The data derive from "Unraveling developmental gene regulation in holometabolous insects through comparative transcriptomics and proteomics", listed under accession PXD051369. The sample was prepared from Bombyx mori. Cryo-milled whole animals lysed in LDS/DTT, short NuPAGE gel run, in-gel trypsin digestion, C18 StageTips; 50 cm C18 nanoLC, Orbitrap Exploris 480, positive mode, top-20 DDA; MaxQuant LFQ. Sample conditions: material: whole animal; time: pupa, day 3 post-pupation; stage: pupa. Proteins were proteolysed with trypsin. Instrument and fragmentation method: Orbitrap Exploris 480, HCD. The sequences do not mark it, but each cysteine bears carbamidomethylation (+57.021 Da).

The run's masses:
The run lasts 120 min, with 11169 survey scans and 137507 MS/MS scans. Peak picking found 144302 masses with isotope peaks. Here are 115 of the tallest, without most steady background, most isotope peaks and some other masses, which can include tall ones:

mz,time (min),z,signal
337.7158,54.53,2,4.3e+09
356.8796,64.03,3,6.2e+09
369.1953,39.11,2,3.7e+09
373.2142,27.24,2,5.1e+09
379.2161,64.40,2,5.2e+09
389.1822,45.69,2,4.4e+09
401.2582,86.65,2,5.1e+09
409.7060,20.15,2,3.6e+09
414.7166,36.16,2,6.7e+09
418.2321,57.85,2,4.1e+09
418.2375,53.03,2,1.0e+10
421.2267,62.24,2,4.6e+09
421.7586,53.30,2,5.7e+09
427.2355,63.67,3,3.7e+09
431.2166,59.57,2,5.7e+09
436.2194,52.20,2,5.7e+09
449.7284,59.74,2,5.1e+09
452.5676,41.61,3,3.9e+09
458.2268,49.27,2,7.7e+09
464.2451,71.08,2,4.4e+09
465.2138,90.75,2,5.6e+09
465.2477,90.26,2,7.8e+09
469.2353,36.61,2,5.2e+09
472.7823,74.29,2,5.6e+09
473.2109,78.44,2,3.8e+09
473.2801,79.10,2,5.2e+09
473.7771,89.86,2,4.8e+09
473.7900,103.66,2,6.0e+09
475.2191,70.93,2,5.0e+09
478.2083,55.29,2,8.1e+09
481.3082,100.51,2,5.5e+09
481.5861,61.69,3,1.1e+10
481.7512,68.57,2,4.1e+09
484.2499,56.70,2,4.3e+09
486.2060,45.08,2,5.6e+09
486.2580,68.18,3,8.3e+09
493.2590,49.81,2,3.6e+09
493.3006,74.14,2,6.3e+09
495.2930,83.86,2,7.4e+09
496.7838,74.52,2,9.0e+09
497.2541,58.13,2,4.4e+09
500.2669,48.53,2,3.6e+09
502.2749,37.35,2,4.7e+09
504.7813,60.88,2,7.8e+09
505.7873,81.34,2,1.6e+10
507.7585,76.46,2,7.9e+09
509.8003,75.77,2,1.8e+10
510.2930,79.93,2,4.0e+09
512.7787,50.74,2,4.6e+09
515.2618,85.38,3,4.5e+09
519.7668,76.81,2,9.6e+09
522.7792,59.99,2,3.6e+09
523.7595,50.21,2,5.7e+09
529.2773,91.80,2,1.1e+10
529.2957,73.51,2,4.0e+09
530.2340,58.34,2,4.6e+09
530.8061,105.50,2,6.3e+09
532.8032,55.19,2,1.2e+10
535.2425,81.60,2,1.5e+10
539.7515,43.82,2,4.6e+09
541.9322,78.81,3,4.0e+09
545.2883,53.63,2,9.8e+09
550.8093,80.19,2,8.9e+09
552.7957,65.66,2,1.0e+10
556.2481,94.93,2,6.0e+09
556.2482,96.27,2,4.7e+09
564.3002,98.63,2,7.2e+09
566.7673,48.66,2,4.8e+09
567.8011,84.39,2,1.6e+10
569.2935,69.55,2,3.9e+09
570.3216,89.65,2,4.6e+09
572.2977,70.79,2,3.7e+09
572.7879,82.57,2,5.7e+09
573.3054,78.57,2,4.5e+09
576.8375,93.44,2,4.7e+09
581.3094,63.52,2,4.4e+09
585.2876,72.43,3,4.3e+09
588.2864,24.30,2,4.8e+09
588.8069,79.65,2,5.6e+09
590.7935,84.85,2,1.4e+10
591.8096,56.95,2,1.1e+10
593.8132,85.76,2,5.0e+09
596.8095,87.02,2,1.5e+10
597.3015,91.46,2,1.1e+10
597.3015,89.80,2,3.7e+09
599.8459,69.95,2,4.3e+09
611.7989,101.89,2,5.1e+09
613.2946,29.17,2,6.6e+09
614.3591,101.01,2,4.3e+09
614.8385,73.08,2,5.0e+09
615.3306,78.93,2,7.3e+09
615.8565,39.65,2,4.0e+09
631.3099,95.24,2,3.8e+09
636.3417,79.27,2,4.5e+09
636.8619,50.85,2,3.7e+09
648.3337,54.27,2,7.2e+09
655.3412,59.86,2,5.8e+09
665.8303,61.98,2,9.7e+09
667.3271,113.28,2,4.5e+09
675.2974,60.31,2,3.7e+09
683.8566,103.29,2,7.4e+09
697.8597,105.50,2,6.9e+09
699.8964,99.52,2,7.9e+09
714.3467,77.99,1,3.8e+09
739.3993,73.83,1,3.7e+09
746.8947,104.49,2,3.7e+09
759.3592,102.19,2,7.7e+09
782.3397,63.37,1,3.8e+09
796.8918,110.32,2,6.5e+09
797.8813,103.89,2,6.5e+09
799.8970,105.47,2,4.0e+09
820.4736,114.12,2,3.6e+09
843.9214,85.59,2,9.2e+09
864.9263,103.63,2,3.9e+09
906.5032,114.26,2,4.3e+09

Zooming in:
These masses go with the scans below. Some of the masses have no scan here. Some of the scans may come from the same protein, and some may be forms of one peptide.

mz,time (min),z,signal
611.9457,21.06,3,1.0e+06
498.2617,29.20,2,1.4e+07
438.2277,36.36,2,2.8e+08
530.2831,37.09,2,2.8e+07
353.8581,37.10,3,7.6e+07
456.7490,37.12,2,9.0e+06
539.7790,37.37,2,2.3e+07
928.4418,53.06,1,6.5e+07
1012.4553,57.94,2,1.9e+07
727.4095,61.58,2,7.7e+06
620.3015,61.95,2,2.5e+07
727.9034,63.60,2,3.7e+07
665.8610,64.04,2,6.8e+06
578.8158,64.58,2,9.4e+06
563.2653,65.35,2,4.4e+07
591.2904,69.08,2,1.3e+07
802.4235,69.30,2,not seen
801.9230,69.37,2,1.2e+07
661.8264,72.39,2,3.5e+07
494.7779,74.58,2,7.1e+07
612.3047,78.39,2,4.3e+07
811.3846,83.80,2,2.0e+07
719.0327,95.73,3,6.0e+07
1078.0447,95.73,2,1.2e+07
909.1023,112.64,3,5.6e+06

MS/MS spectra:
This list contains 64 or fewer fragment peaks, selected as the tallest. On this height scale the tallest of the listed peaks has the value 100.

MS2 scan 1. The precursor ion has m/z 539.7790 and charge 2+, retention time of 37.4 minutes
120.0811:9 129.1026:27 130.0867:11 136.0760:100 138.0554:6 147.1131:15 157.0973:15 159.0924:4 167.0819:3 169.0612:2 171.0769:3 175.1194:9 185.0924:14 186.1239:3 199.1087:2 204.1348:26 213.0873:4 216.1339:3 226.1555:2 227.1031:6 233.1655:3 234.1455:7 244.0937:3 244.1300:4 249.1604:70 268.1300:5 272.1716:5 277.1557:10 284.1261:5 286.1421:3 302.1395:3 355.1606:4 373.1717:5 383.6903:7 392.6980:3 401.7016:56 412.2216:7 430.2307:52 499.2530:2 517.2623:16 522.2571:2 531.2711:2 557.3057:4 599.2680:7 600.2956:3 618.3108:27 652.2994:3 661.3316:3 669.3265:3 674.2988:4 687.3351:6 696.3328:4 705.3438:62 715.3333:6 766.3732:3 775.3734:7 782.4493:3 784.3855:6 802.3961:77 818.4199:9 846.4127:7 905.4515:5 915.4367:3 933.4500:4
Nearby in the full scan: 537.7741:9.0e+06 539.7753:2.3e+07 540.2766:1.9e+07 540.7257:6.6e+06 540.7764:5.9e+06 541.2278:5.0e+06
Fragment assignments: y1 +K = 147.11, y2 +G = 204.13, y4 +PE = 430.23, y5 +S = 517.26, y6 +T = 618.31, y7 +S = 705.34, y8 +P = 802.40, y8^2 = 401.70, b2 +LY = 277.16, y1-H2O = 129.10, y1-NH3 = 130.09, y2-H2O = 186.12, y4-H2O = 412.22, y5-H2O = 499.25, y6-H2O = 600.30, y7-H2O = 687.34, y8-H2O = 784.39, y8-H2O^2 = 392.70, a2 = 249.16, internal-PS-CO = 157.10, internal-PS-H2O = 167.08, internal-PS = 185.09, internal-PE-CO = 199.11, internal-PE = 227.10, internal-PST-H2O = 268.13, internal-PEG = 284.13, internal-PST = 286.14, internal-PSTS = 373.17, internal-PSTSPE = 599.27, immonium Y = 136.08
Assignment: LYPSTSPEGK
Reliability: 90%
From: Nesprin-1 (A0A8R2LZD3)

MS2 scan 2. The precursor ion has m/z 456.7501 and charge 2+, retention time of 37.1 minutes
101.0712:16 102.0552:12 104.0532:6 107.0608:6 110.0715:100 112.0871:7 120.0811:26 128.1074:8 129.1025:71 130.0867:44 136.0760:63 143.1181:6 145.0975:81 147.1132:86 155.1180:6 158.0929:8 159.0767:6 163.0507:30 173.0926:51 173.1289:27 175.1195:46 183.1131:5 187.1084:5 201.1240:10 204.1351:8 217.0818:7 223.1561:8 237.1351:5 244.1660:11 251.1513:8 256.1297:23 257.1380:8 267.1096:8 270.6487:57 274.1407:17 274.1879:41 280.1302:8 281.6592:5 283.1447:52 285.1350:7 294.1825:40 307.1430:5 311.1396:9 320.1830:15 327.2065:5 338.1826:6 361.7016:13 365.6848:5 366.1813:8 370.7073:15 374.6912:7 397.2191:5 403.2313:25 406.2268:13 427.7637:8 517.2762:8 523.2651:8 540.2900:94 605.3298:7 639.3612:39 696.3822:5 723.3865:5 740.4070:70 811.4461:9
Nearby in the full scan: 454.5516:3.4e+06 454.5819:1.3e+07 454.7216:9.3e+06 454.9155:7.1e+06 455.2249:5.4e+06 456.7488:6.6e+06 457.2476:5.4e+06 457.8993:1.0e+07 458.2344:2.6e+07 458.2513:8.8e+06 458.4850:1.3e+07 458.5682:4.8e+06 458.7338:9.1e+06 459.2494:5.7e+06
Fragment assignments: y1 +R = 175.12, y2 +V = 274.19, y3 +E = 403.23, y4 +H = 540.29, y4^2 = 270.65, y5 +V = 639.36, y5^2 = 320.18, y6 +T = 740.41, y6^2 = 370.71, y7 +A = 811.45, y7^2 = 406.23, b2 +TA = 173.09, b3 +T = 274.14, y1-NH3 = 158.09, y4-NH3 = 523.27, y6-NH3 = 723.39, y6-H2O^2 = 361.70, y7-H2O^2 = 397.22, b3-H2O = 256.13, a2 = 145.10, internal-TV-CO = 173.13, internal-TV-H2O = 183.11, internal-TV = 201.12, internal-VH = 237.14, internal-HE = 267.11, internal-TVH = 338.18, internal-VHE = 366.18, immonium E = 102.06, immonium H = 110.07, immonium R-NH3 = 112.09
Assignment: TATVHEVR
Reliability: 99%
From: Nesprin-1 (A0A8R2LZD3)

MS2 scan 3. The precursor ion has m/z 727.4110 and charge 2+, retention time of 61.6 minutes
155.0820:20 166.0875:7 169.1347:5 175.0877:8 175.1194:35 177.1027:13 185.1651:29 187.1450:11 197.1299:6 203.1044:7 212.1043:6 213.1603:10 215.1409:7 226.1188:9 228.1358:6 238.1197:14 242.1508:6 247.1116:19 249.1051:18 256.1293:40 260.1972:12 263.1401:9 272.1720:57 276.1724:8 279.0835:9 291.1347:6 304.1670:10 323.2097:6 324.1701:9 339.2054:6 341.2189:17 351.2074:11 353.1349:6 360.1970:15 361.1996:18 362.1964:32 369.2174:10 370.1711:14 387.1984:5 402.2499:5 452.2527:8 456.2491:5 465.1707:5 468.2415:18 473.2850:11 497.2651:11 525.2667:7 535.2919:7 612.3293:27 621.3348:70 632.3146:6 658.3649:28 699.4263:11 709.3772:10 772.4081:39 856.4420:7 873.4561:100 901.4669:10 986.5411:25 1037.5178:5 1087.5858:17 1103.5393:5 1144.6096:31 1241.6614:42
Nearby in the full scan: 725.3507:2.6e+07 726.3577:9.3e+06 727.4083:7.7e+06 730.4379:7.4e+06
Fragment assignments: y1 +R = 175.12, y3 +NI = 402.25, y4 +A = 473.29, y6 +GQ = 658.36, y7 +N = 772.41, y8 +T = 873.46, y9 +I = 986.54, y10 +T = 1087.59, y11 +G = 1144.61, y12 +P = 1241.66, y12^2 = 621.33, b2 +VL = 213.16, y10-H2O^2 = 535.29, y12-H2O^2 = 612.33, a2 = 185.17, internal-PG = 155.08, internal-TI-CO = 187.15, internal-TI-H2O = 197.13, internal-TI = 215.14, internal-NI = 228.14, internal-PGT-H2O = 238.12, internal-PGT = 256.13, internal-LPGT = 369.22
Assignment: VLPGTITNGQANIR
Reliability: 99%
From: Nesprin-1 (A0A8R2LZD3)

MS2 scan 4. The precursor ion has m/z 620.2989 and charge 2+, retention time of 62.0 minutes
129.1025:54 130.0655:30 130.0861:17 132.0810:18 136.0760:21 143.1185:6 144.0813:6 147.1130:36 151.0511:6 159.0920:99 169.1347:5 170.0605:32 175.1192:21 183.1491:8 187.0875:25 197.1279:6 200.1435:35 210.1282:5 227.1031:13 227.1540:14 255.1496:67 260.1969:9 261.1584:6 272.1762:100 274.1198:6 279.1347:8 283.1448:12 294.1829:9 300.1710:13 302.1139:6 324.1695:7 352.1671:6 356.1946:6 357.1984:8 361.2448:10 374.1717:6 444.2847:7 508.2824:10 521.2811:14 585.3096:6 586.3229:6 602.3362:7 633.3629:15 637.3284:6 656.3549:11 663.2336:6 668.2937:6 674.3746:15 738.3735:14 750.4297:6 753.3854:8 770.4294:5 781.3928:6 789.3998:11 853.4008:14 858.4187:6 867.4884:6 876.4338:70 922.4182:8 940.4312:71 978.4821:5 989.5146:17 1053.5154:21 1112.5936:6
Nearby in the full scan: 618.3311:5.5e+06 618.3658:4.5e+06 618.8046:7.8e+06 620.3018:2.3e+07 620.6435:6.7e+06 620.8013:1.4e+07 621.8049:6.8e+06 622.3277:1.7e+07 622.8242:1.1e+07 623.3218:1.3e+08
Fragment assignments: y1 +K = 147.11, y2 +L = 260.20, y3 +T = 361.24, y4 +M[Oxidation] = 508.28, y5 +E = 637.33, y6 +T = 738.37, y7 +D = 853.40, y8 +S = 940.43, y9 +L = 1053.52, b2 +WL = 300.17, y1-H2O = 129.10, y1-NH3 = 130.09, y4-CH4SO = 444.28, y6-CH4SO = 674.37, y7-CH4SO = 789.40, y8-CH4SO = 876.43, y8-H2O = 922.42, y9-CH4SO = 989.51, a2 = 272.18, immonium W = 159.09
Assignment: WLSDTEM[Oxidation]TLK
Reliability: 99%
From: Nesprin-1 (A0A8R2LZD3)

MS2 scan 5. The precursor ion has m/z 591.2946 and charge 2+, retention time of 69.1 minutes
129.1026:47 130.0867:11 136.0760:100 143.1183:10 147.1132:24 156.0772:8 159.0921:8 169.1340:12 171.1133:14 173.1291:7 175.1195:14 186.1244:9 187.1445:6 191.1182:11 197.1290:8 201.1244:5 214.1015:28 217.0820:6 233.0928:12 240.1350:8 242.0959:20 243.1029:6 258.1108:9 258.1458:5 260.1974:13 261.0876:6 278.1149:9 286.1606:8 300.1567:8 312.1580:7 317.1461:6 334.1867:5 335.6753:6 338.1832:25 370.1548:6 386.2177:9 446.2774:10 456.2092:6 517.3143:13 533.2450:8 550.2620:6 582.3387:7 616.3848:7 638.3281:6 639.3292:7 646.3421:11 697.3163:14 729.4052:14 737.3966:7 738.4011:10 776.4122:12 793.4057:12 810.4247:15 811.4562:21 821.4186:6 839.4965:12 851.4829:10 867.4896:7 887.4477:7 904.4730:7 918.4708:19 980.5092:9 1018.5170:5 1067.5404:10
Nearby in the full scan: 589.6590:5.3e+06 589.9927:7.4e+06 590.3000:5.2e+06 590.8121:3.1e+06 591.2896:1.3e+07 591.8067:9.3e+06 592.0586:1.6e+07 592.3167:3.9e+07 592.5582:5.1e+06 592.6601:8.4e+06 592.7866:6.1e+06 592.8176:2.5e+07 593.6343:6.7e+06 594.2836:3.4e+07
Fragment assignments: y1 +K = 147.11, y2 +L = 260.20, y3 +W = 446.28, y4 +A = 517.31, y5 +V = 616.38, y6 +C = 776.41, y7 +Q = 904.47, y8 +N = 1018.52, b2 +YN = 278.11, y1-H2O = 129.10, y1-NH3 = 130.09, y7-NH3 = 887.45, b2-NH3 = 261.09, immonium Y = 136.08, immonium W = 159.09
Assignment: YNQCVAWLK
Reliability: 99%
From: Nesprin-1 (A0A8R2LZD3)

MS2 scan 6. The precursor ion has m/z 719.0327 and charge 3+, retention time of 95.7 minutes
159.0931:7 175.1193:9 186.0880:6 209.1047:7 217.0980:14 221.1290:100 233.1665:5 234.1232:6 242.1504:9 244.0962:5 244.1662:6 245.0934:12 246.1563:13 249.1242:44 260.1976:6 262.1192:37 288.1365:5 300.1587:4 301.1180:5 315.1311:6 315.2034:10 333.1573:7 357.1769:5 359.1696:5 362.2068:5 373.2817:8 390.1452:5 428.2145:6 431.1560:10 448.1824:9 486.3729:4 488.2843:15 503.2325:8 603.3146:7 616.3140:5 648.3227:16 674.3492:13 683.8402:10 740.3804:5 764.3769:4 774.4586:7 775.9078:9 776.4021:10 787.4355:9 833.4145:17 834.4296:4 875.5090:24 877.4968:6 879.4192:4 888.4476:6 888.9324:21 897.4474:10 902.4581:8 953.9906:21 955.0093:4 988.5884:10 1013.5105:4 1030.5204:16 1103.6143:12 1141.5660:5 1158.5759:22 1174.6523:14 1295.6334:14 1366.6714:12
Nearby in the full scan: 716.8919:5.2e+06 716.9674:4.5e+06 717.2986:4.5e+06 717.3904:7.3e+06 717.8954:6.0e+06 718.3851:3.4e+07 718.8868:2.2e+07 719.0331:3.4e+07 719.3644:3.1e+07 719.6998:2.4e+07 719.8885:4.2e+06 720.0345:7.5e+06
Fragment assignments: y1 +R = 175.12, y2 +A = 246.16, y4 +LE = 488.28, y5 +D = 603.31, y6 +A = 674.35, y7 +I = 787.44, y8 +D = 902.46, y9 +Q = 1030.52, y10 +Q = 1158.58, y11 +H = 1295.63, y11^2 = 648.32, y12 +A = 1366.67, y12^2 = 683.84, y13^2 +I = 740.38, y14^2 +A = 775.91, y15^2 +D = 833.41, y16^2 +Q = 897.45, y17^2 +L = 953.99, b2 +TF = 249.12, b3 +L = 362.21, y16-H2O^2 = 888.45, y16-NH3^2 = 888.93, a2 = 221.13, internal-AH = 209.10, internal-LQ = 242.15, internal-DAI = 300.16, internal-QDA = 315.13, internal-LQD = 357.18, internal-LQDA = 428.21
Assignment: TFLQDAIAHQQDIADLEAR
Reliability: 99%
From: Nesprin-1 (A0A8R2LZD3)
Probable second peptide in the scan: FNADITCQILLK/2 at m/z 718.39, with y2 = 260.20, b2 = 262.12, b3 = 333.16, y3 = 373.28, b4 = 448.18, y6 = 774.46, y7 = 875.51, y8 = 988.59, y9 = 1103.61, y10 = 1174.65

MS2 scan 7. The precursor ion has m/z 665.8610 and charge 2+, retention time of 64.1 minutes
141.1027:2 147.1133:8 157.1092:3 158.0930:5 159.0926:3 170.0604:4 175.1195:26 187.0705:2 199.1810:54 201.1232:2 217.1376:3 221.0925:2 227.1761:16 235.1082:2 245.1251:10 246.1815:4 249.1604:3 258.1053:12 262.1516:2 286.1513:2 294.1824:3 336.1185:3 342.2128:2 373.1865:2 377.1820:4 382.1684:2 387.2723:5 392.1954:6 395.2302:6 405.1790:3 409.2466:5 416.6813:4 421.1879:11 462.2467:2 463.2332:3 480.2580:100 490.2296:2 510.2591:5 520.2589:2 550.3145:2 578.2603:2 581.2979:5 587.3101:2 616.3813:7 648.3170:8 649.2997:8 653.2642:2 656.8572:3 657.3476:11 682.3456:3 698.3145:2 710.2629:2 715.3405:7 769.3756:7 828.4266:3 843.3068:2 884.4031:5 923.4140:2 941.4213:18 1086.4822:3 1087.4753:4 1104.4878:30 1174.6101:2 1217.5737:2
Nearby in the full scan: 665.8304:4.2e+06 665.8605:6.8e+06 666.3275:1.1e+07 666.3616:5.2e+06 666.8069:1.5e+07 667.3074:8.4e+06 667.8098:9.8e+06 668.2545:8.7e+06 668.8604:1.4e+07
Fragment assignments: y1 +R = 175.12, y5 = 616.38, y10 = 1174.61, b2 +RE = 286.15, b3 +S = 373.19, b6 +LND = 715.34, b7 +L = 828.43, y1-H2O = 157.11, y1-NH3 = 158.09, b6-NH3 = 698.31, parent-H2O^2 = 656.86, parent-NH3^2 = 657.35
Assignment: RESLNDLLSQR
Reliability: 98%
From: Nesprin-1 (A0A8R2LZD3)
Probable second peptide in the scan: IIYGDSTADTFK/2 at m/z 665.83, with y1 = 147.11, b2 = 227.18, y2 = 294.18, y3 = 395.23, y4 = 510.26, y5 = 581.30, y6 = 682.35, y7 = 769.38, y8 = 884.40, y9 = 941.42, y10 = 1104.49, y11 = 1217.57

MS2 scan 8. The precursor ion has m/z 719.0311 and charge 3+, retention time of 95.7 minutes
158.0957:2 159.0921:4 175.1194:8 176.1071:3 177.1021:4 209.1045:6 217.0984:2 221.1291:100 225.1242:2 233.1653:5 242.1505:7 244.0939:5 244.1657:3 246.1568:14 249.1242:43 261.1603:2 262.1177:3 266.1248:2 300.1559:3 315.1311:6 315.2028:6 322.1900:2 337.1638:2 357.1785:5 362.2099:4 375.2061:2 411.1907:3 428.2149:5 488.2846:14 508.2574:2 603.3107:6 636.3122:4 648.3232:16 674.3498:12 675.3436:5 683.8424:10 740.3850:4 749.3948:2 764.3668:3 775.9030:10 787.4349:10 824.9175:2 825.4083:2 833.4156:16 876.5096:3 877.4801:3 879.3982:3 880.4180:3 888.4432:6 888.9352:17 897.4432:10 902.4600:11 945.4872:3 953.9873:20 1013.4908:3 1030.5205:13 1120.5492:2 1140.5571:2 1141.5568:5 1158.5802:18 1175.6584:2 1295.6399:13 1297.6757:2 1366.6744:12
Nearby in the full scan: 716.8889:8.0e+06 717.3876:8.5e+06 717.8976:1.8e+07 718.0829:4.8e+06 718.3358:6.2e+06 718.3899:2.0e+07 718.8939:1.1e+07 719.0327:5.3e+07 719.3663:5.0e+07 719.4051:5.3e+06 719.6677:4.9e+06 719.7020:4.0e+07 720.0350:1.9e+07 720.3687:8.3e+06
Same precursor as scan 6 and at about the same time. Recurring here: that scan's y11^2, y12, y12^2, y13^2, y14^2, y15^2, y16^2 and y17^2.
Fragment assignments: y1 +R = 175.12, y2 +A = 246.16, y4 +LE = 488.28, y5 +D = 603.31, y6 +A = 674.35, y7 +I = 787.43, y8 +D = 902.46, y9 +Q = 1030.52, y10 +Q = 1158.58, y11 +H = 1295.64, y11^2 = 648.32, y12 +A = 1366.67, y12^2 = 683.84, y13^2 +I = 740.39, y14^2 +A = 775.90, y15^2 +D = 833.42, y16^2 +Q = 897.44, y17^2 +L = 953.99, b2 +TF = 249.12, b3 +L = 362.21, y9-NH3 = 1013.49, y10-NH3 = 1141.56, y16-H2O^2 = 888.44, y16-NH3^2 = 888.94, b15-H2O^2 = 825.41, a2 = 221.13, internal-AH = 209.10, internal-FL-CO = 233.17, internal-LQ = 242.15, internal-QD = 244.09, internal-FL = 261.16, internal-HQ = 266.12, internal-DAI = 300.16, internal-QDA = 315.13, internal-IAH = 322.19, internal-AHQ = 337.16, internal-LQD = 357.18, internal-LQDA = 428.21
Assignment: TFLQDAIAHQQDIADLEAR
Reliability: 99%
From: Nesprin-1 (A0A8R2LZD3)

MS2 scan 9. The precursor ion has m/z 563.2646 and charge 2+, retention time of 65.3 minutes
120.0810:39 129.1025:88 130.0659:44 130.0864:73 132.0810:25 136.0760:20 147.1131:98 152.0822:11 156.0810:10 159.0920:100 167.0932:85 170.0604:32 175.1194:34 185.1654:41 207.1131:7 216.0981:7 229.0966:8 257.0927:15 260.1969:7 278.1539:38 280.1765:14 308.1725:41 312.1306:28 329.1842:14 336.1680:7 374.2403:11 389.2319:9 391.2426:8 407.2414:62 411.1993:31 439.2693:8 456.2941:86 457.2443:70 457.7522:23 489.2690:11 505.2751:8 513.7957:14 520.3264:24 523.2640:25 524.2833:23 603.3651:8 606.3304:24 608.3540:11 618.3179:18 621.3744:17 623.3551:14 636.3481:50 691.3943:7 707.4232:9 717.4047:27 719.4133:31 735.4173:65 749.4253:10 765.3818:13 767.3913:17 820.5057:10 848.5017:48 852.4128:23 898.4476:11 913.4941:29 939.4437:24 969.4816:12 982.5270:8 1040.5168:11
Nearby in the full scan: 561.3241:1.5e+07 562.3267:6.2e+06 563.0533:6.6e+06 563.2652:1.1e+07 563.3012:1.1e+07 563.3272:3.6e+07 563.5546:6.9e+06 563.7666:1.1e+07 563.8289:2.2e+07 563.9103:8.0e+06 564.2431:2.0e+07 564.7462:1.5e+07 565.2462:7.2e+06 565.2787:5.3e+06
Fragment assignments: y1 +K = 147.11, y2 +L = 260.20, y3 +N = 374.24, y4 +D = 489.27, y5 +E = 618.32, y6 +F = 765.38, y7 +S = 852.41, y8 +S = 939.44, y1-H2O = 129.10, y1-NH3 = 130.09, immonium F = 120.08, immonium W = 159.09
Assignment: WSSFEDNLK
Reliability: 99%
From: Nesprin-1 (A0A8R2LZD3)
Probable second peptide in the scan: SSHVIVMAATNRPNSIDPALR/4 at m/z 563.05, with y1 = 175.12, b3 = 312.13, b4 = 411.20, y4 = 456.29, b5 = 524.28, b6 = 623.36

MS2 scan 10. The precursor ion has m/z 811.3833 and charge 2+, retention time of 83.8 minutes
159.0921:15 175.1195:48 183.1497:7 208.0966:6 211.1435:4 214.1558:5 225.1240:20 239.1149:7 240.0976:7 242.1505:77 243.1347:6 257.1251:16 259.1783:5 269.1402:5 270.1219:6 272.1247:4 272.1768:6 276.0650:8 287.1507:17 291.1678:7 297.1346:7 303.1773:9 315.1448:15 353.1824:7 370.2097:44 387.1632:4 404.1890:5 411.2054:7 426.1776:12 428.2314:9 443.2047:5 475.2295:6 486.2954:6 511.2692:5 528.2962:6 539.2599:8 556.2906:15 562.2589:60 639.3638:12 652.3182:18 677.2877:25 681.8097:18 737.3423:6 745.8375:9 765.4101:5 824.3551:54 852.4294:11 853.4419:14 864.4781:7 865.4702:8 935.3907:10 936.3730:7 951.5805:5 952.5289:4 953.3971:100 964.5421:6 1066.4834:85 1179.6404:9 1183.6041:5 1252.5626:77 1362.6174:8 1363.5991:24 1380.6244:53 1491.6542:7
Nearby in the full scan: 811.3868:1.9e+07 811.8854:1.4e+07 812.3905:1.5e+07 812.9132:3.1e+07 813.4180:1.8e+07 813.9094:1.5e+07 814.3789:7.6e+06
Fragment assignments: y1 +R = 175.12, y3 +ND = 404.19, y4 +A = 475.23, y5 +S = 562.26, y6 +D = 677.29, y7 +F = 824.36, y8 +E = 953.40, y9 +I = 1066.48, y10 +W = 1252.56, y11 +Q = 1380.62, b2 +IQ = 242.15, b3 +Q = 370.21, b4 +W = 556.29, y3-NH3 = 387.16, y8-H2O = 935.39, y8-NH3 = 936.37, y11-H2O = 1362.62, y11-NH3 = 1363.60, y11-H2O^2 = 681.81, y12-NH3 = 1491.65, y12-H2O^2 = 745.84, b2-NH3 = 225.12, b3-NH3 = 353.18, b4-NH3 = 539.26, a2 = 214.16, a4 = 528.30, internal-IE = 243.13, internal-QQ = 257.13, internal-QW-CO = 287.15, internal-QW = 315.14, internal-QWI = 428.23, internal-QQW = 443.20, immonium W = 159.09
Assignment: IQQWIEFDSANDR
Reliability: 99%
From: Nesprin-1 (A0A8R2LZD3)

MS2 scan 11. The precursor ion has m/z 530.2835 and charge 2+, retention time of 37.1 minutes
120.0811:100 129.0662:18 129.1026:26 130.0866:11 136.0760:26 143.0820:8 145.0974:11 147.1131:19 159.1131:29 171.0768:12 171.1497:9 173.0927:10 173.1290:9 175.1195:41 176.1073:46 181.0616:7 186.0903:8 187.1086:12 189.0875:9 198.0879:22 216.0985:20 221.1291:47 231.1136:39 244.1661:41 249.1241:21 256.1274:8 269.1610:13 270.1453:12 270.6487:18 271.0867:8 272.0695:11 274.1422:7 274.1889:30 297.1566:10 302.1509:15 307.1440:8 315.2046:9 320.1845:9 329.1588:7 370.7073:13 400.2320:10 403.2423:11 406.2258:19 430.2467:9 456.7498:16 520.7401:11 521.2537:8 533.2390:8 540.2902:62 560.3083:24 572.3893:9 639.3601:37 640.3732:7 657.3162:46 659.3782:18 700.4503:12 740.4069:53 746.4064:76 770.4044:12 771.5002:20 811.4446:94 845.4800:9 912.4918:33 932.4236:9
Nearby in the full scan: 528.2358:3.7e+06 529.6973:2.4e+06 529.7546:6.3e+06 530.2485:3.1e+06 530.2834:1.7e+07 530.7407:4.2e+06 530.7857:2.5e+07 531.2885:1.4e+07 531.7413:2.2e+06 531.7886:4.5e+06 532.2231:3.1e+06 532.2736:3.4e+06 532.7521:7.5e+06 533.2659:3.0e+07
Compared with scan 2, this peptide measures about 147.07 Da heavier. The two peak together, so the shorter may have broken off the longer in the ion source. Recurring here: scan 2's y4, y4^2, y5, y5^2, y6, y6^2, y7 and y7^2.
Fragment assignments: y1 +R = 175.12, y2 +V = 274.19, y4 +HE = 540.29, y4^2 = 270.65, y5 +V = 639.36, y5^2 = 320.18, y6 +T = 740.41, y6^2 = 370.71, y7 +A = 811.44, y7^2 = 406.23, y8 +T = 912.49, y8^2 = 456.75, b2 +FT = 249.12, b2-H2O = 231.11, b3-H2O = 302.15, a2 = 221.13, internal-TA-CO = 145.10, internal-TA = 173.09, internal-TAT = 274.14, immonium F = 120.08
Assignment: FTATVHEVR
Reliability: 99%
From: Nesprin-1 (A0A8R2LZD3)
Probable second peptide in the scan: GASVSVSSAAPK/2 at m/z 530.79, with b2 = 129.07, y1 = 147.11, b3 = 216.10, y2 = 244.17, y3 = 315.20, y6 = 560.31, y7 = 659.38, y8 = 746.41, y9 = 845.48

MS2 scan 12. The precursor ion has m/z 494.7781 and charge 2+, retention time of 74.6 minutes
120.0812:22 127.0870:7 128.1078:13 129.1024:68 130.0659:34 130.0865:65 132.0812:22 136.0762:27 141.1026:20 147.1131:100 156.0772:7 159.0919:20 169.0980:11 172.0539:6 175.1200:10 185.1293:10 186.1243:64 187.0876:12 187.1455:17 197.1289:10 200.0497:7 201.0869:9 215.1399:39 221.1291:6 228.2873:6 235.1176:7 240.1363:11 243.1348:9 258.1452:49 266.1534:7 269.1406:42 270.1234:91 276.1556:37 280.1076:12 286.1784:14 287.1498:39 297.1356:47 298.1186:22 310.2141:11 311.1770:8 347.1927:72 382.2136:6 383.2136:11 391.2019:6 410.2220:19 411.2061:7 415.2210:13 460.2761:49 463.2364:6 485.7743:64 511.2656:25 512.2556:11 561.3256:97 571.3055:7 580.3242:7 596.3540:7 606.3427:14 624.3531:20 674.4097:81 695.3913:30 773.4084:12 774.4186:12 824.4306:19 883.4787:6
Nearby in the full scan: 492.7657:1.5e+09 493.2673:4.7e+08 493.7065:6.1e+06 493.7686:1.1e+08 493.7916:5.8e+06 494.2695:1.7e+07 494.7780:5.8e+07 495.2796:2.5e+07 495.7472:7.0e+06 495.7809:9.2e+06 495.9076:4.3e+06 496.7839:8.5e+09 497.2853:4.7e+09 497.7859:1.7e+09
Fragment assignments: y1 +K = 147.11, y2 +E = 276.16, y3 +A = 347.19, y4 +L = 460.28, y5 +T = 561.33, y6 +L = 674.41, y1-H2O = 129.10, y1-NH3 = 130.09, y2-H2O = 258.15, b2-H2O = 297.14, b2-NH3 = 298.12, b3-H2O = 410.22, b3-NH3 = 411.21, b4-H2O = 511.27, b4-NH3 = 512.26, b5-H2O = 624.35, b6-H2O = 695.39, b7-H2O = 824.43, a2 = 287.15, parent-H2O^2 = 485.77, internal-LA = 185.13, internal-LT-CO = 187.15, internal-LT-H2O = 197.13, internal-AE = 201.09, internal-LT = 215.14, internal-TLA = 286.18, internal-TLAE = 415.22, immonium W = 159.09
Assignment: QWLTLAEK
Reliability: 99%
From: Nesprin-1 (A0A8R2LZD3)

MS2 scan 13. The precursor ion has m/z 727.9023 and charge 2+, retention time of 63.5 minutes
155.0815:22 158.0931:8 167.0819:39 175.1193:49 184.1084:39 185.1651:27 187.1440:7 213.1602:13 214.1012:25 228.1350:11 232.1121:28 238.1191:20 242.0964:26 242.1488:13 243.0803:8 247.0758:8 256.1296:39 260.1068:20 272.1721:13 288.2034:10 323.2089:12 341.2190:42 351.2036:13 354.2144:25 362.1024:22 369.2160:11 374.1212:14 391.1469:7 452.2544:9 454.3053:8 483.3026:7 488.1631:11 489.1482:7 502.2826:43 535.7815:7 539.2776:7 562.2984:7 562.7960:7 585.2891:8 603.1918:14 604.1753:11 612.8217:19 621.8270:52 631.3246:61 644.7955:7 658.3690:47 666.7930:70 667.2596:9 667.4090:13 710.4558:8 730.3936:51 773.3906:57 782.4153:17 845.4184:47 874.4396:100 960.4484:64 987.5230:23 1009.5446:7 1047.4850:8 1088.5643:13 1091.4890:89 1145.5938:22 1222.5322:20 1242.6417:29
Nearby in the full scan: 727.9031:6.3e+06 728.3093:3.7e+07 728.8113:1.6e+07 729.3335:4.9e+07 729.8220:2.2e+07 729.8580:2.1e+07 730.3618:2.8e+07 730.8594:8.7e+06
Compared with scan 3, the neutral mass is about 0.98 Da heavier. Recurring here: scan 3's b2, y1 and y6. Moved by the same mass: that scan's y7 to 773.39, y8 to 874.44, y9 to 987.52, y10 to 1088.56, y11 to 1145.59.
Fragment assignments: y1 +R = 175.12, y2 +I = 288.20, y6 = 658.37, y7 +N[Deamidated] = 773.39, y8 +T = 874.44, y9 +I = 987.52, y10 +T = 1088.56, y11 +G = 1145.59, y12 +P = 1242.64, y12^2 = 621.83, b2 +VL = 213.16, y1-NH3 = 158.09, y10-H2O^2 = 535.78, y12-H2O^2 = 612.82, a2 = 185.17, internal-PGT-H2O = 238.12, internal-PGT = 256.13, internal-LPGT = 369.22, internal-PGTITN[Deamidated] = 585.29
Assignment: VLPGTITN[Deamidated]GQANIR
Reliability: 99%
From: Nesprin-1 (A0A8R2LZD3)

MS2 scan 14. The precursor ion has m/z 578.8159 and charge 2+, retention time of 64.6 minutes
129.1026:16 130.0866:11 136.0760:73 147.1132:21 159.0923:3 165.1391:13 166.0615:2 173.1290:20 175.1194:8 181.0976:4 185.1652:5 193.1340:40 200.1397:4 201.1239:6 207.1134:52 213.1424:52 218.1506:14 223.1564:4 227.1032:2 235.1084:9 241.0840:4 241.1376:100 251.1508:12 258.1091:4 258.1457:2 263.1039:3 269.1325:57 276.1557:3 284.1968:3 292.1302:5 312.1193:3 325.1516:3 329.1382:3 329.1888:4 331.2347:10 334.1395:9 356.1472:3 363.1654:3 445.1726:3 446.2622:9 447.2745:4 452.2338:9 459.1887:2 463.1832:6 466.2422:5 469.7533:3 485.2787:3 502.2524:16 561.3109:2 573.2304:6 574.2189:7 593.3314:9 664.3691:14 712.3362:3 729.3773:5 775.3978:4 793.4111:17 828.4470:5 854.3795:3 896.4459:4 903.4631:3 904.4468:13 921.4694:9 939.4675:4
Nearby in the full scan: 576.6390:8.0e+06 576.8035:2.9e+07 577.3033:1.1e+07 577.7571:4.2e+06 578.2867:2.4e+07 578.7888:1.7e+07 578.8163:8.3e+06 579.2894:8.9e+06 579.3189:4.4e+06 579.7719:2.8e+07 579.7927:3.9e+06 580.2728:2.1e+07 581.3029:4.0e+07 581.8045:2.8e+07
Fragment assignments: y1 +K = 147.11, y2 +E = 276.16, y4 +PE = 502.25, y6 +NL = 729.38, y7 +V = 828.45, b2 +SL = 201.12, y1-H2O = 129.10, y1-NH3 = 130.09, y2-H2O = 258.15, y8-H2O^2 = 469.75, a2 = 173.13
Assignment: SLQVNLPEEK
Reliability: 90%
From: Nesprin-1 (A0A8R2LZD3)
Probable second peptide in the scan: AYQEAFDIAK/2 at m/z 578.29, with y2 = 218.15, b2 = 235.11, y3 = 331.23, b3 = 363.17, y4 = 446.26, y5 = 593.33, y6 = 664.37, y7 = 793.41, y8 = 921.47

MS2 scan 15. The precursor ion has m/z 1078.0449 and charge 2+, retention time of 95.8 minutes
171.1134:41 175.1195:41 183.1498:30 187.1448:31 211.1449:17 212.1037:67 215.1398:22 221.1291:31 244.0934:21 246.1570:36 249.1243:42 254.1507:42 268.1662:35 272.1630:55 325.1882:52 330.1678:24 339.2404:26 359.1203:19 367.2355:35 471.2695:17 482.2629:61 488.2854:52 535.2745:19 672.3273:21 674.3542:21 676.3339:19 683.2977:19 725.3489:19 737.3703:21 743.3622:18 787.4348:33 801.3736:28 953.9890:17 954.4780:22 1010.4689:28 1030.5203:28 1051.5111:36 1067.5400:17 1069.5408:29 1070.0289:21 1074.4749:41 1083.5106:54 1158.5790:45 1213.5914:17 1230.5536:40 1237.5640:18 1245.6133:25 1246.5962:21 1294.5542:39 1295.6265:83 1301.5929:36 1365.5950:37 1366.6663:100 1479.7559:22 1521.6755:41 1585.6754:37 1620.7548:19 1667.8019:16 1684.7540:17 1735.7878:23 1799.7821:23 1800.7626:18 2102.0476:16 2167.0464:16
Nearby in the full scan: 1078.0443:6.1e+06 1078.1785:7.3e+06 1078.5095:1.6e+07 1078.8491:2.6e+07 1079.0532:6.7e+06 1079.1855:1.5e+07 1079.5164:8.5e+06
The same neutral mass as scan 6, at another charge and at about the same time. The peaks in common include scan 6's y4, y6, y7, y9, y10, y11, y12 and y17^2.
Fragment assignments: y1 +R = 175.12, y2 +A = 246.16, y4 +LE = 488.29, y6 +AD = 674.35, y7 +I = 787.43, y9 +QD = 1030.52, y10 +Q = 1158.58, y11 +H = 1295.63, y12 +A = 1366.67, y13 +I = 1479.76, y17^2 = 953.99, b2 +TF = 249.12, b6 = 676.33, b15 = 1667.80, a2 = 221.13, parent-NH3^2 = 1069.54
Assignment: TFLQDAIAHQQDIADLEAR
Reliability: 99%
From: Nesprin-1 (A0A8R2LZD3)
Probable second peptide in the scan: VATLDDQPNLPIGVDVGYAGYGTDEHGGVM[Oxidation]R/3 at m/z 1078.18, with b2 = 171.11, b3 = 272.16, y6 = 672.33, b7 = 743.36, y7 = 801.37, b10 = 1067.54, y12 = 1294.55, y13 = 1365.60, y15 = 1585.68, y16 = 1684.75, y17 = 1799.78

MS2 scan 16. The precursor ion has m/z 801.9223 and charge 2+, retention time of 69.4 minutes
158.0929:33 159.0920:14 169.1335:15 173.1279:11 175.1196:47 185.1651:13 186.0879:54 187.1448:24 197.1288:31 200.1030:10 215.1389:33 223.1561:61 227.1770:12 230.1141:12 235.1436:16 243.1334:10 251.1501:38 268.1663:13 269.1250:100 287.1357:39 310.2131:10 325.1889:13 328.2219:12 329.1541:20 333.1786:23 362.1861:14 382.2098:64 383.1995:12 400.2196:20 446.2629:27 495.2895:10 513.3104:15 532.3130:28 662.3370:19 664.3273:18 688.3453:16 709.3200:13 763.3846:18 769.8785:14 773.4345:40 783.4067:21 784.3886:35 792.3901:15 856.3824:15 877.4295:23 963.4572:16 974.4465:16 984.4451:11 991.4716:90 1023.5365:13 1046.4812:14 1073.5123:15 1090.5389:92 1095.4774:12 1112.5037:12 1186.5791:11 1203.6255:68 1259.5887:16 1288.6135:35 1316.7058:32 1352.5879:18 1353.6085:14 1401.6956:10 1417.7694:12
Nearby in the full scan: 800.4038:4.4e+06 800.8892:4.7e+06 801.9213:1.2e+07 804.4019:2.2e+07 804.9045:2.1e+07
Fragment assignments: y3 +GEK = 333.18, y4 +L = 446.26, y6 +SE = 662.34, y7 +T = 763.38, y8 +N = 877.43, y9 +N = 991.47, y10 +V = 1090.54, y11 +L = 1203.63, y12 +L = 1316.71, y13 +T = 1417.77, b2 +NA = 186.09, b3 +T = 287.14, b4 +L = 400.22, y9-NH3 = 974.45, y10-NH3 = 1073.51, b3-H2O = 269.13, b4-H2O = 382.21, b5-H2O = 495.29, a2 = 158.09, internal-TL-CO = 187.14, internal-TL-H2O = 197.13, internal-TL = 215.14, internal-LL = 227.18, internal-EL = 243.13, internal-TLL-H2O = 310.21, internal-TLL = 328.22
Assignment: NATLLVNNTSELGEK
Reliability: 99%
From: Nesprin-1 (A0A8R2LZD3)

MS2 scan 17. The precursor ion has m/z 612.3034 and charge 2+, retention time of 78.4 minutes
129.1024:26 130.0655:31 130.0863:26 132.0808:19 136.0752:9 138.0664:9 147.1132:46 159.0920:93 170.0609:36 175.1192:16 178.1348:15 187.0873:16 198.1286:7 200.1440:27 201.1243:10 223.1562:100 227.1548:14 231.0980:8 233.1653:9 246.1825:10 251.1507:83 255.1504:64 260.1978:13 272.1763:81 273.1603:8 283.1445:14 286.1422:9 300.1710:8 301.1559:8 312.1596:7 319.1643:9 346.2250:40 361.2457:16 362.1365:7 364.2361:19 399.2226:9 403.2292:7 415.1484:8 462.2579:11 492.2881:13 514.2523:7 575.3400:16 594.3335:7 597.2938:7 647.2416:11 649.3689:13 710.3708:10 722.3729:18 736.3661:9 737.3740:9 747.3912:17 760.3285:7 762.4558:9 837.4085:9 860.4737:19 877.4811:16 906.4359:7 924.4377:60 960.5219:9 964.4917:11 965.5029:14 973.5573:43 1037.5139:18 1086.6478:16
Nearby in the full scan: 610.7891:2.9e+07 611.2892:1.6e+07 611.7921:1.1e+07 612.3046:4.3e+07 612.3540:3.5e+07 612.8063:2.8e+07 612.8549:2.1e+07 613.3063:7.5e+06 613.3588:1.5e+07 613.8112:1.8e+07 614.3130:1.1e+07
Relative to scan 4, the neutral mass is about 15.99 Da lighter. The peaks in common include scan 4's b2, y1, y2 and y3. Moved by the same mass: scan 4's y4 to 492.29, y6 to 722.37, y7 to 837.41, y8 to 924.44, y9 to 1037.51.
Fragment assignments: y1 +K = 147.11, y2 +L = 260.20, y3 +T = 361.25, y4 +M = 492.29, y6 +TE = 722.37, y7 +D = 837.41, y8 +S = 924.44, y9 +L = 1037.51, b2 +WL = 300.17, y1-H2O = 129.10, y1-NH3 = 130.09, y8-H2O = 906.44, a2 = 272.18, internal-TEM = 362.14, immonium W = 159.09
Assignment: WLSDTEMTLK
Reliability: 99%
From: Nesprin-1 (A0A8R2LZD3)
Probable second peptide in the scan: HLLLGDLDTVK/2 at m/z 612.36, with y2 = 246.18, b2 = 251.15, b3 = 364.24, y4 = 462.26, y5 = 575.34, b6 = 649.37, y7 = 747.39, b7 = 762.46, y8 = 860.47, b8 = 877.48, y9 = 973.56, y10 = 1086.65

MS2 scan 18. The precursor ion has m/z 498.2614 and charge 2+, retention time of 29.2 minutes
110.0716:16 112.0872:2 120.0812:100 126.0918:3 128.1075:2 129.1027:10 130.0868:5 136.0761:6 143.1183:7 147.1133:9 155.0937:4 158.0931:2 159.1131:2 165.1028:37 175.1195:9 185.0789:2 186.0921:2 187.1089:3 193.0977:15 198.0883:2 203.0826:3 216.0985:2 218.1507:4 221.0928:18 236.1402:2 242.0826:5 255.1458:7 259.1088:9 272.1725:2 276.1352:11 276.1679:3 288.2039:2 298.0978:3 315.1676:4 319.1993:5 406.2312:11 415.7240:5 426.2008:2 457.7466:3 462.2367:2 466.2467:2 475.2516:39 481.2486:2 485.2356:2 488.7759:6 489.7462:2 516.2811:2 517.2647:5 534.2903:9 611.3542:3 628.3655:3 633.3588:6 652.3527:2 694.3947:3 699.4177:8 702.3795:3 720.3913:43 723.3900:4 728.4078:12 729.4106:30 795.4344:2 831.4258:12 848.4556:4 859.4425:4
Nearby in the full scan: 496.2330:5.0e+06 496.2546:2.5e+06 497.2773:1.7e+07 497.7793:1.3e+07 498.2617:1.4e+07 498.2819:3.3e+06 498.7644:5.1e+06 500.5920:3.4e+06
Fragment assignments: y1 +K = 147.11, y2 +A = 218.15, y3 +T = 319.20, y4 +S = 406.23, y5 +Q = 534.29, y6 +V = 633.36, y7 +S = 720.39, y8 +Q = 848.46, b2 +FQ = 276.14, b4 +SV = 462.24, y1-H2O = 129.10, y1-NH3 = 130.09, y5-H2O = 516.28, y5-NH3 = 517.26, y7-H2O = 702.38, y8-NH3 = 831.43, y8-H2O^2 = 415.72, b2-NH3 = 259.11, parent-NH3^2 = 489.75, internal-SV-CO = 159.11, internal-SV = 187.11, internal-QS-H2O = 198.09, internal-QS = 216.10, internal-QSV = 315.17, immonium F = 120.08
Assignment: FQSVQSTAK
Reliability: 99%
From: Nesprin-1 (A0A8R2LZD3)

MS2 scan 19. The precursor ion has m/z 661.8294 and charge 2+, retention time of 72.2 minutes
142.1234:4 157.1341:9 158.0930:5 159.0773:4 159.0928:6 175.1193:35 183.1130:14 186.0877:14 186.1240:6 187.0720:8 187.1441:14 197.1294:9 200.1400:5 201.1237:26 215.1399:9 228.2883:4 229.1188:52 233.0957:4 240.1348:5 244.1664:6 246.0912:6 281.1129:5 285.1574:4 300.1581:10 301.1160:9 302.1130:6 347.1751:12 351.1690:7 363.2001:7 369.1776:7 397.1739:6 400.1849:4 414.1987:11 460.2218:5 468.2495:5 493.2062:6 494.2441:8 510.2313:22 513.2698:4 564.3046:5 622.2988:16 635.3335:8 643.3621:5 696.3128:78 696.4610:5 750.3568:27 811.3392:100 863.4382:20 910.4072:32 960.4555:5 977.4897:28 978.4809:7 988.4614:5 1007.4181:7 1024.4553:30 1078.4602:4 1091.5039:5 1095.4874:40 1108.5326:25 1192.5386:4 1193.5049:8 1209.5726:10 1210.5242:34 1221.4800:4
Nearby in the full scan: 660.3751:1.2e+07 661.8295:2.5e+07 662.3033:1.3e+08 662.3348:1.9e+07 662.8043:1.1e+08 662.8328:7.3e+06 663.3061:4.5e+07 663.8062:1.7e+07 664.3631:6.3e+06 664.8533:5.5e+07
Fragment assignments: y1 +R = 175.12, y3 +TS = 363.20, y4 +M = 494.24, y5 +Q = 622.30, y6 +Q = 750.36, y7 +L = 863.44, y8 +N = 977.49, y9 +M = 1108.53, y10 +T = 1209.57, b2 +IT = 215.14, b4 +MN = 460.22, b8 = 960.46, y1-NH3 = 158.09, y9-NH3 = 1091.50, y10-NH3 = 1192.54, b2-H2O = 197.13, a2 = 187.14
Assignment: ITMNLQQMTSR
Reliability: 99%
From: Nesprin-1 (A0A8R2LZD3)
Probable second peptide in the scan: LDANVDWYGDR/2 at m/z 662.30, with b2 = 229.12, b3 = 300.16, b4 = 414.20, y4 = 510.23, b5 = 513.27, y5 = 696.31, y6 = 811.34, y7 = 910.41, y8 = 1024.46, y9 = 1095.49

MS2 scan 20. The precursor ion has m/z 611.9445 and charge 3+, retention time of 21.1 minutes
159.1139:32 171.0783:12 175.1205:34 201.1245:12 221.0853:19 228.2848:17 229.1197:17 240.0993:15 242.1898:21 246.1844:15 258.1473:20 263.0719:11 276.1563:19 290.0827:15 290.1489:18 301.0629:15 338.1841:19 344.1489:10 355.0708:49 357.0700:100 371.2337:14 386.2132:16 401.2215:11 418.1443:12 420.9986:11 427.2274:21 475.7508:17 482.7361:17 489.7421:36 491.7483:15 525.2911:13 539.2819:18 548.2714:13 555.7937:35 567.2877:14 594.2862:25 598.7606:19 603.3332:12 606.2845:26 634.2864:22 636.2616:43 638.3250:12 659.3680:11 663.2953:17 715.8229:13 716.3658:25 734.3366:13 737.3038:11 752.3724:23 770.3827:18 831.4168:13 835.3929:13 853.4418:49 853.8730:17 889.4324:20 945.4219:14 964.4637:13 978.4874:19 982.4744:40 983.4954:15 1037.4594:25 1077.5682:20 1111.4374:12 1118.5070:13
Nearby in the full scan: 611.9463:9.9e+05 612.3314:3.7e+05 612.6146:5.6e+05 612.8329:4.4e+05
Fragment assignments: y2 +EK = 276.16, y4 +YQ = 567.29, y5 +A = 638.33, y6 +N = 752.37, y7 +H = 889.43, y9 +ND = 1118.51, b8 = 945.42, b11^2 +HNA = 634.29, b12^2 +Y = 715.82, y2-H2O = 258.15, y3-H2O = 386.21, parent-NH3^3 = 606.28
Assignment: KCEQAVNDHNAYQEK
Reliability: 99%
From: Nesprin-1 (A0A8R2LZD3)

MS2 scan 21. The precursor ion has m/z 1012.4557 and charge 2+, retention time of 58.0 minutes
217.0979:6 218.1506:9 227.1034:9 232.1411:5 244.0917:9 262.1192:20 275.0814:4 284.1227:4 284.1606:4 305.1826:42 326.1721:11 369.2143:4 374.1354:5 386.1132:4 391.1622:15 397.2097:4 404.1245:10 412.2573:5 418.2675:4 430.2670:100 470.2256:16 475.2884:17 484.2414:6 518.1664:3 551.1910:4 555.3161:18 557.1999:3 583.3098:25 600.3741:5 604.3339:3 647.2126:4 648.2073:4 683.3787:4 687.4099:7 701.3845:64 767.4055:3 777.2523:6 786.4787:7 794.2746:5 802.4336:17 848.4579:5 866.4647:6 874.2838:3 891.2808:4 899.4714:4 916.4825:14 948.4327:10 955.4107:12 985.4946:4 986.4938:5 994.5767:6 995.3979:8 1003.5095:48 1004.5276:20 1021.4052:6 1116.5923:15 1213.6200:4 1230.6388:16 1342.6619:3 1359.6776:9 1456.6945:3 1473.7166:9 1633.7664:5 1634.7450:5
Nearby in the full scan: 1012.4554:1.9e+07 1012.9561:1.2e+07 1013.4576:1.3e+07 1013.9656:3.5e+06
Fragment assignments: y2 +AK = 218.15, y3 +S = 305.18, y4 +I = 418.27, y5 +G = 475.29, y6 +E = 604.33, y7 +P = 701.38, y8 +T = 802.43, y9 +N = 916.48, y10 +S = 1003.51, y11 +L = 1116.59, y12 +N = 1230.64, y13 +E = 1359.68, y14 +N = 1473.72, y15 +C = 1633.77, b2 +FN = 262.12, b3 +E = 391.16, b4 +C = 551.19, b6 +NE = 794.27, b8 +NL = 1021.41, y7-H2O = 683.38, y10-H2O = 985.49, y12-NH3 = 1213.62, y13-NH3 = 1342.66, y14-NH3 = 1456.69, b3-NH3 = 374.14, b5-NH3 = 648.21, b6-NH3 = 777.25, internal-PE = 227.10, internal-NE = 244.09, internal-CN = 275.08, internal-PEG = 284.12, internal-NEC-H2O = 386.11, internal-PEGI = 397.21, internal-NEC = 404.12, internal-PEGIS = 484.24, internal-NECN = 518.17
Assignment: FNECNENLSNTPEGISAK
Reliability: 99%
From: Nesprin-1 (A0A8R2LZD3)

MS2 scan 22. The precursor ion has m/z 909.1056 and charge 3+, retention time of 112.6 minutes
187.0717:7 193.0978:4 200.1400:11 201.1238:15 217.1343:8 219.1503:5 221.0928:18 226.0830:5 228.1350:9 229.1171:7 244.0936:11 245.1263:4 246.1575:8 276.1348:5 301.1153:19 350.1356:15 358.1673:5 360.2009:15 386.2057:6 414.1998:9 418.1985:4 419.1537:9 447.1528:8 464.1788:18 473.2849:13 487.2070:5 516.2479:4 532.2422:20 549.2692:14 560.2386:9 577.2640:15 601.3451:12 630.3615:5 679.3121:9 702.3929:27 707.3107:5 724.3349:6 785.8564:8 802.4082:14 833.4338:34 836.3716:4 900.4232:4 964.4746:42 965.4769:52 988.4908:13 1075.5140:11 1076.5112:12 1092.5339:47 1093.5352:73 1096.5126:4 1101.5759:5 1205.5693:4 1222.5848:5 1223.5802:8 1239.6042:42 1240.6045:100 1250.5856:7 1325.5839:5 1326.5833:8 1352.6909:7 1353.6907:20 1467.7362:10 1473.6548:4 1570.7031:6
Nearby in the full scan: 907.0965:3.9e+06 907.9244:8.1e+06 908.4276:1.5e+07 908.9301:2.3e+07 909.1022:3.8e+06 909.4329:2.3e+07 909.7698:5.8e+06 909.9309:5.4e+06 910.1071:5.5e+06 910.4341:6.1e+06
Fragment assignments: y5 = 630.36, y7 +GD = 802.41, y8 +W = 988.49, y9 +L = 1101.58, b2 +DL = 229.12, b3 +E = 358.17, b4 +E = 487.21, a2 = 201.12
Assignment: DLEEWVEATHNTAQLWGDVNLER
Reliability: 90%
From: Nesprin-1 (A0A8R2LZD3)

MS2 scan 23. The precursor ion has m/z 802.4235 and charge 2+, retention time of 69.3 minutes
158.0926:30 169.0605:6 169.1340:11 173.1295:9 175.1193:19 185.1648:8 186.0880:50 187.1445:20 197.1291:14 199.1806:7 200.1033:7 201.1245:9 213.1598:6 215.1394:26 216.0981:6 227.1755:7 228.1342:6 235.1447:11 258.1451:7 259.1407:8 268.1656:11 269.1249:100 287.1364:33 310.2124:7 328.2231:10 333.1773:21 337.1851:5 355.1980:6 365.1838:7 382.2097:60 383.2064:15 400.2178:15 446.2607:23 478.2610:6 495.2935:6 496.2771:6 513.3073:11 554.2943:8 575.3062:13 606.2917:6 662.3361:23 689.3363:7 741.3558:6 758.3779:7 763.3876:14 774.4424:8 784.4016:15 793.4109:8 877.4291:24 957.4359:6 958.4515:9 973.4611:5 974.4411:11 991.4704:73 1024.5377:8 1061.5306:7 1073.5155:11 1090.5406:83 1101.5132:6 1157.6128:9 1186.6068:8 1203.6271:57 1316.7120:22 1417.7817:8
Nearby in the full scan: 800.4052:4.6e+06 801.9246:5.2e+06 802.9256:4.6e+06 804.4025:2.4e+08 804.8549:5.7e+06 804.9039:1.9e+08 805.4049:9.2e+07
Fragment assignments: y3 +GEK = 333.18, y4 +L = 446.26, y5 +E = 575.31, y6 +S = 662.34, y7 +T = 763.39, y8 +N = 877.43, y9 +N = 991.47, y10 +V = 1090.54, y11 +L = 1203.63, y12 +L = 1316.71, b2 +NA = 186.09, b3 +T = 287.14, b4 +L = 400.22, b5 +L = 513.31, y2-H2O = 258.15, y9-H2O = 973.46, y9-NH3 = 974.44, y10-NH3 = 1073.52, y11-NH3 = 1186.61, b2-NH3 = 169.06, b3-H2O = 269.12, b4-H2O = 382.21, b5-H2O = 495.29, b5-NH3 = 496.28, a2 = 158.09, a3 = 259.14, parent-NH3^2 = 793.41, internal-LV-CO = 185.16, internal-TL-CO = 187.14, internal-TL-H2O = 197.13, internal-LL-CO = 199.18, internal-LV = 213.16, internal-TL = 215.14, internal-NT = 216.10, internal-LL = 227.18, internal-TLL-H2O = 310.21, internal-TLL = 328.22
Assignment: NATLLVNNTSELGEK picked at isotope +1
Reliability: 99%
From: Nesprin-1 (A0A8R2LZD3)

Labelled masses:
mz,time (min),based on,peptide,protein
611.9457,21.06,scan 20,KCEQAVNDHNAYQEK,Nesprin-1 (A0A8R2LZD3)
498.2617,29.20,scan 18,FQSVQSTAK,Nesprin-1 (A0A8R2LZD3)
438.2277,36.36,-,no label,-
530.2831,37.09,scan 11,FTATVHEVR,Nesprin-1 (A0A8R2LZD3)
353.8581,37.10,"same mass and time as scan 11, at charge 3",FTATVHEVR,Nesprin-1 (A0A8R2LZD3)
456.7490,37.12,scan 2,TATVHEVR,Nesprin-1 (A0A8R2LZD3)
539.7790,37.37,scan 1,LYPSTSPEGK,Nesprin-1 (A0A8R2LZD3)
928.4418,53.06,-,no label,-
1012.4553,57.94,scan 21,FNECNENLSNTPEGISAK,Nesprin-1 (A0A8R2LZD3)
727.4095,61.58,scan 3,VLPGTITNGQANIR,Nesprin-1 (A0A8R2LZD3)
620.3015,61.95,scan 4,WLSDTEM[Oxidation]TLK,Nesprin-1 (A0A8R2LZD3)
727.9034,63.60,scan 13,VLPGTITN[Deamidated]GQANIR,Nesprin-1 (A0A8R2LZD3)
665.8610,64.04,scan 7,RESLNDLLSQR,Nesprin-1 (A0A8R2LZD3)
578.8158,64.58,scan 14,SLQVNLPEEK,Nesprin-1 (A0A8R2LZD3)
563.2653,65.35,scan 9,WSSFEDNLK,Nesprin-1 (A0A8R2LZD3)
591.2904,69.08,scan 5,YNQCVAWLK,Nesprin-1 (A0A8R2LZD3)
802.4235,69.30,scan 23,NATLLVNNTSELGEK picked at isotope +1,Nesprin-1 (A0A8R2LZD3)
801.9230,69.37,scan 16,NATLLVNNTSELGEK,Nesprin-1 (A0A8R2LZD3)
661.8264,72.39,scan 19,ITMNLQQMTSR,Nesprin-1 (A0A8R2LZD3)
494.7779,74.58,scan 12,QWLTLAEK,Nesprin-1 (A0A8R2LZD3)
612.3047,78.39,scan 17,WLSDTEMTLK,Nesprin-1 (A0A8R2LZD3)
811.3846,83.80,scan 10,IQQWIEFDSANDR,Nesprin-1 (A0A8R2LZD3)
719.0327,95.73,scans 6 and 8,TFLQDAIAHQQDIADLEAR,Nesprin-1 (A0A8R2LZD3)
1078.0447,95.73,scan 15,TFLQDAIAHQQDIADLEAR,Nesprin-1 (A0A8R2LZD3)
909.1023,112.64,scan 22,DLEEWVEATHNTAQLWGDVNLER,Nesprin-1 (A0A8R2LZD3)

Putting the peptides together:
- Scans 1, 2, 3, 4, 5, 6, 7, 8, 9, 10, 11, 12, 13, 14, 15, 16, 17, 18, 19, 20, 21, 22 and 23: 18 peptides of Nesprin-1 (A0A8R2LZD3). These scans cover residues 3923-3931, 3938-3950, 3954-3963, 4039-4058, 4063-4086, 4092-4120, 4122-4146, 4181-4189, 4193-4200, 4224-4242, 4294-4316, 4328-4337 and 4350-4363 of its 16957 residues.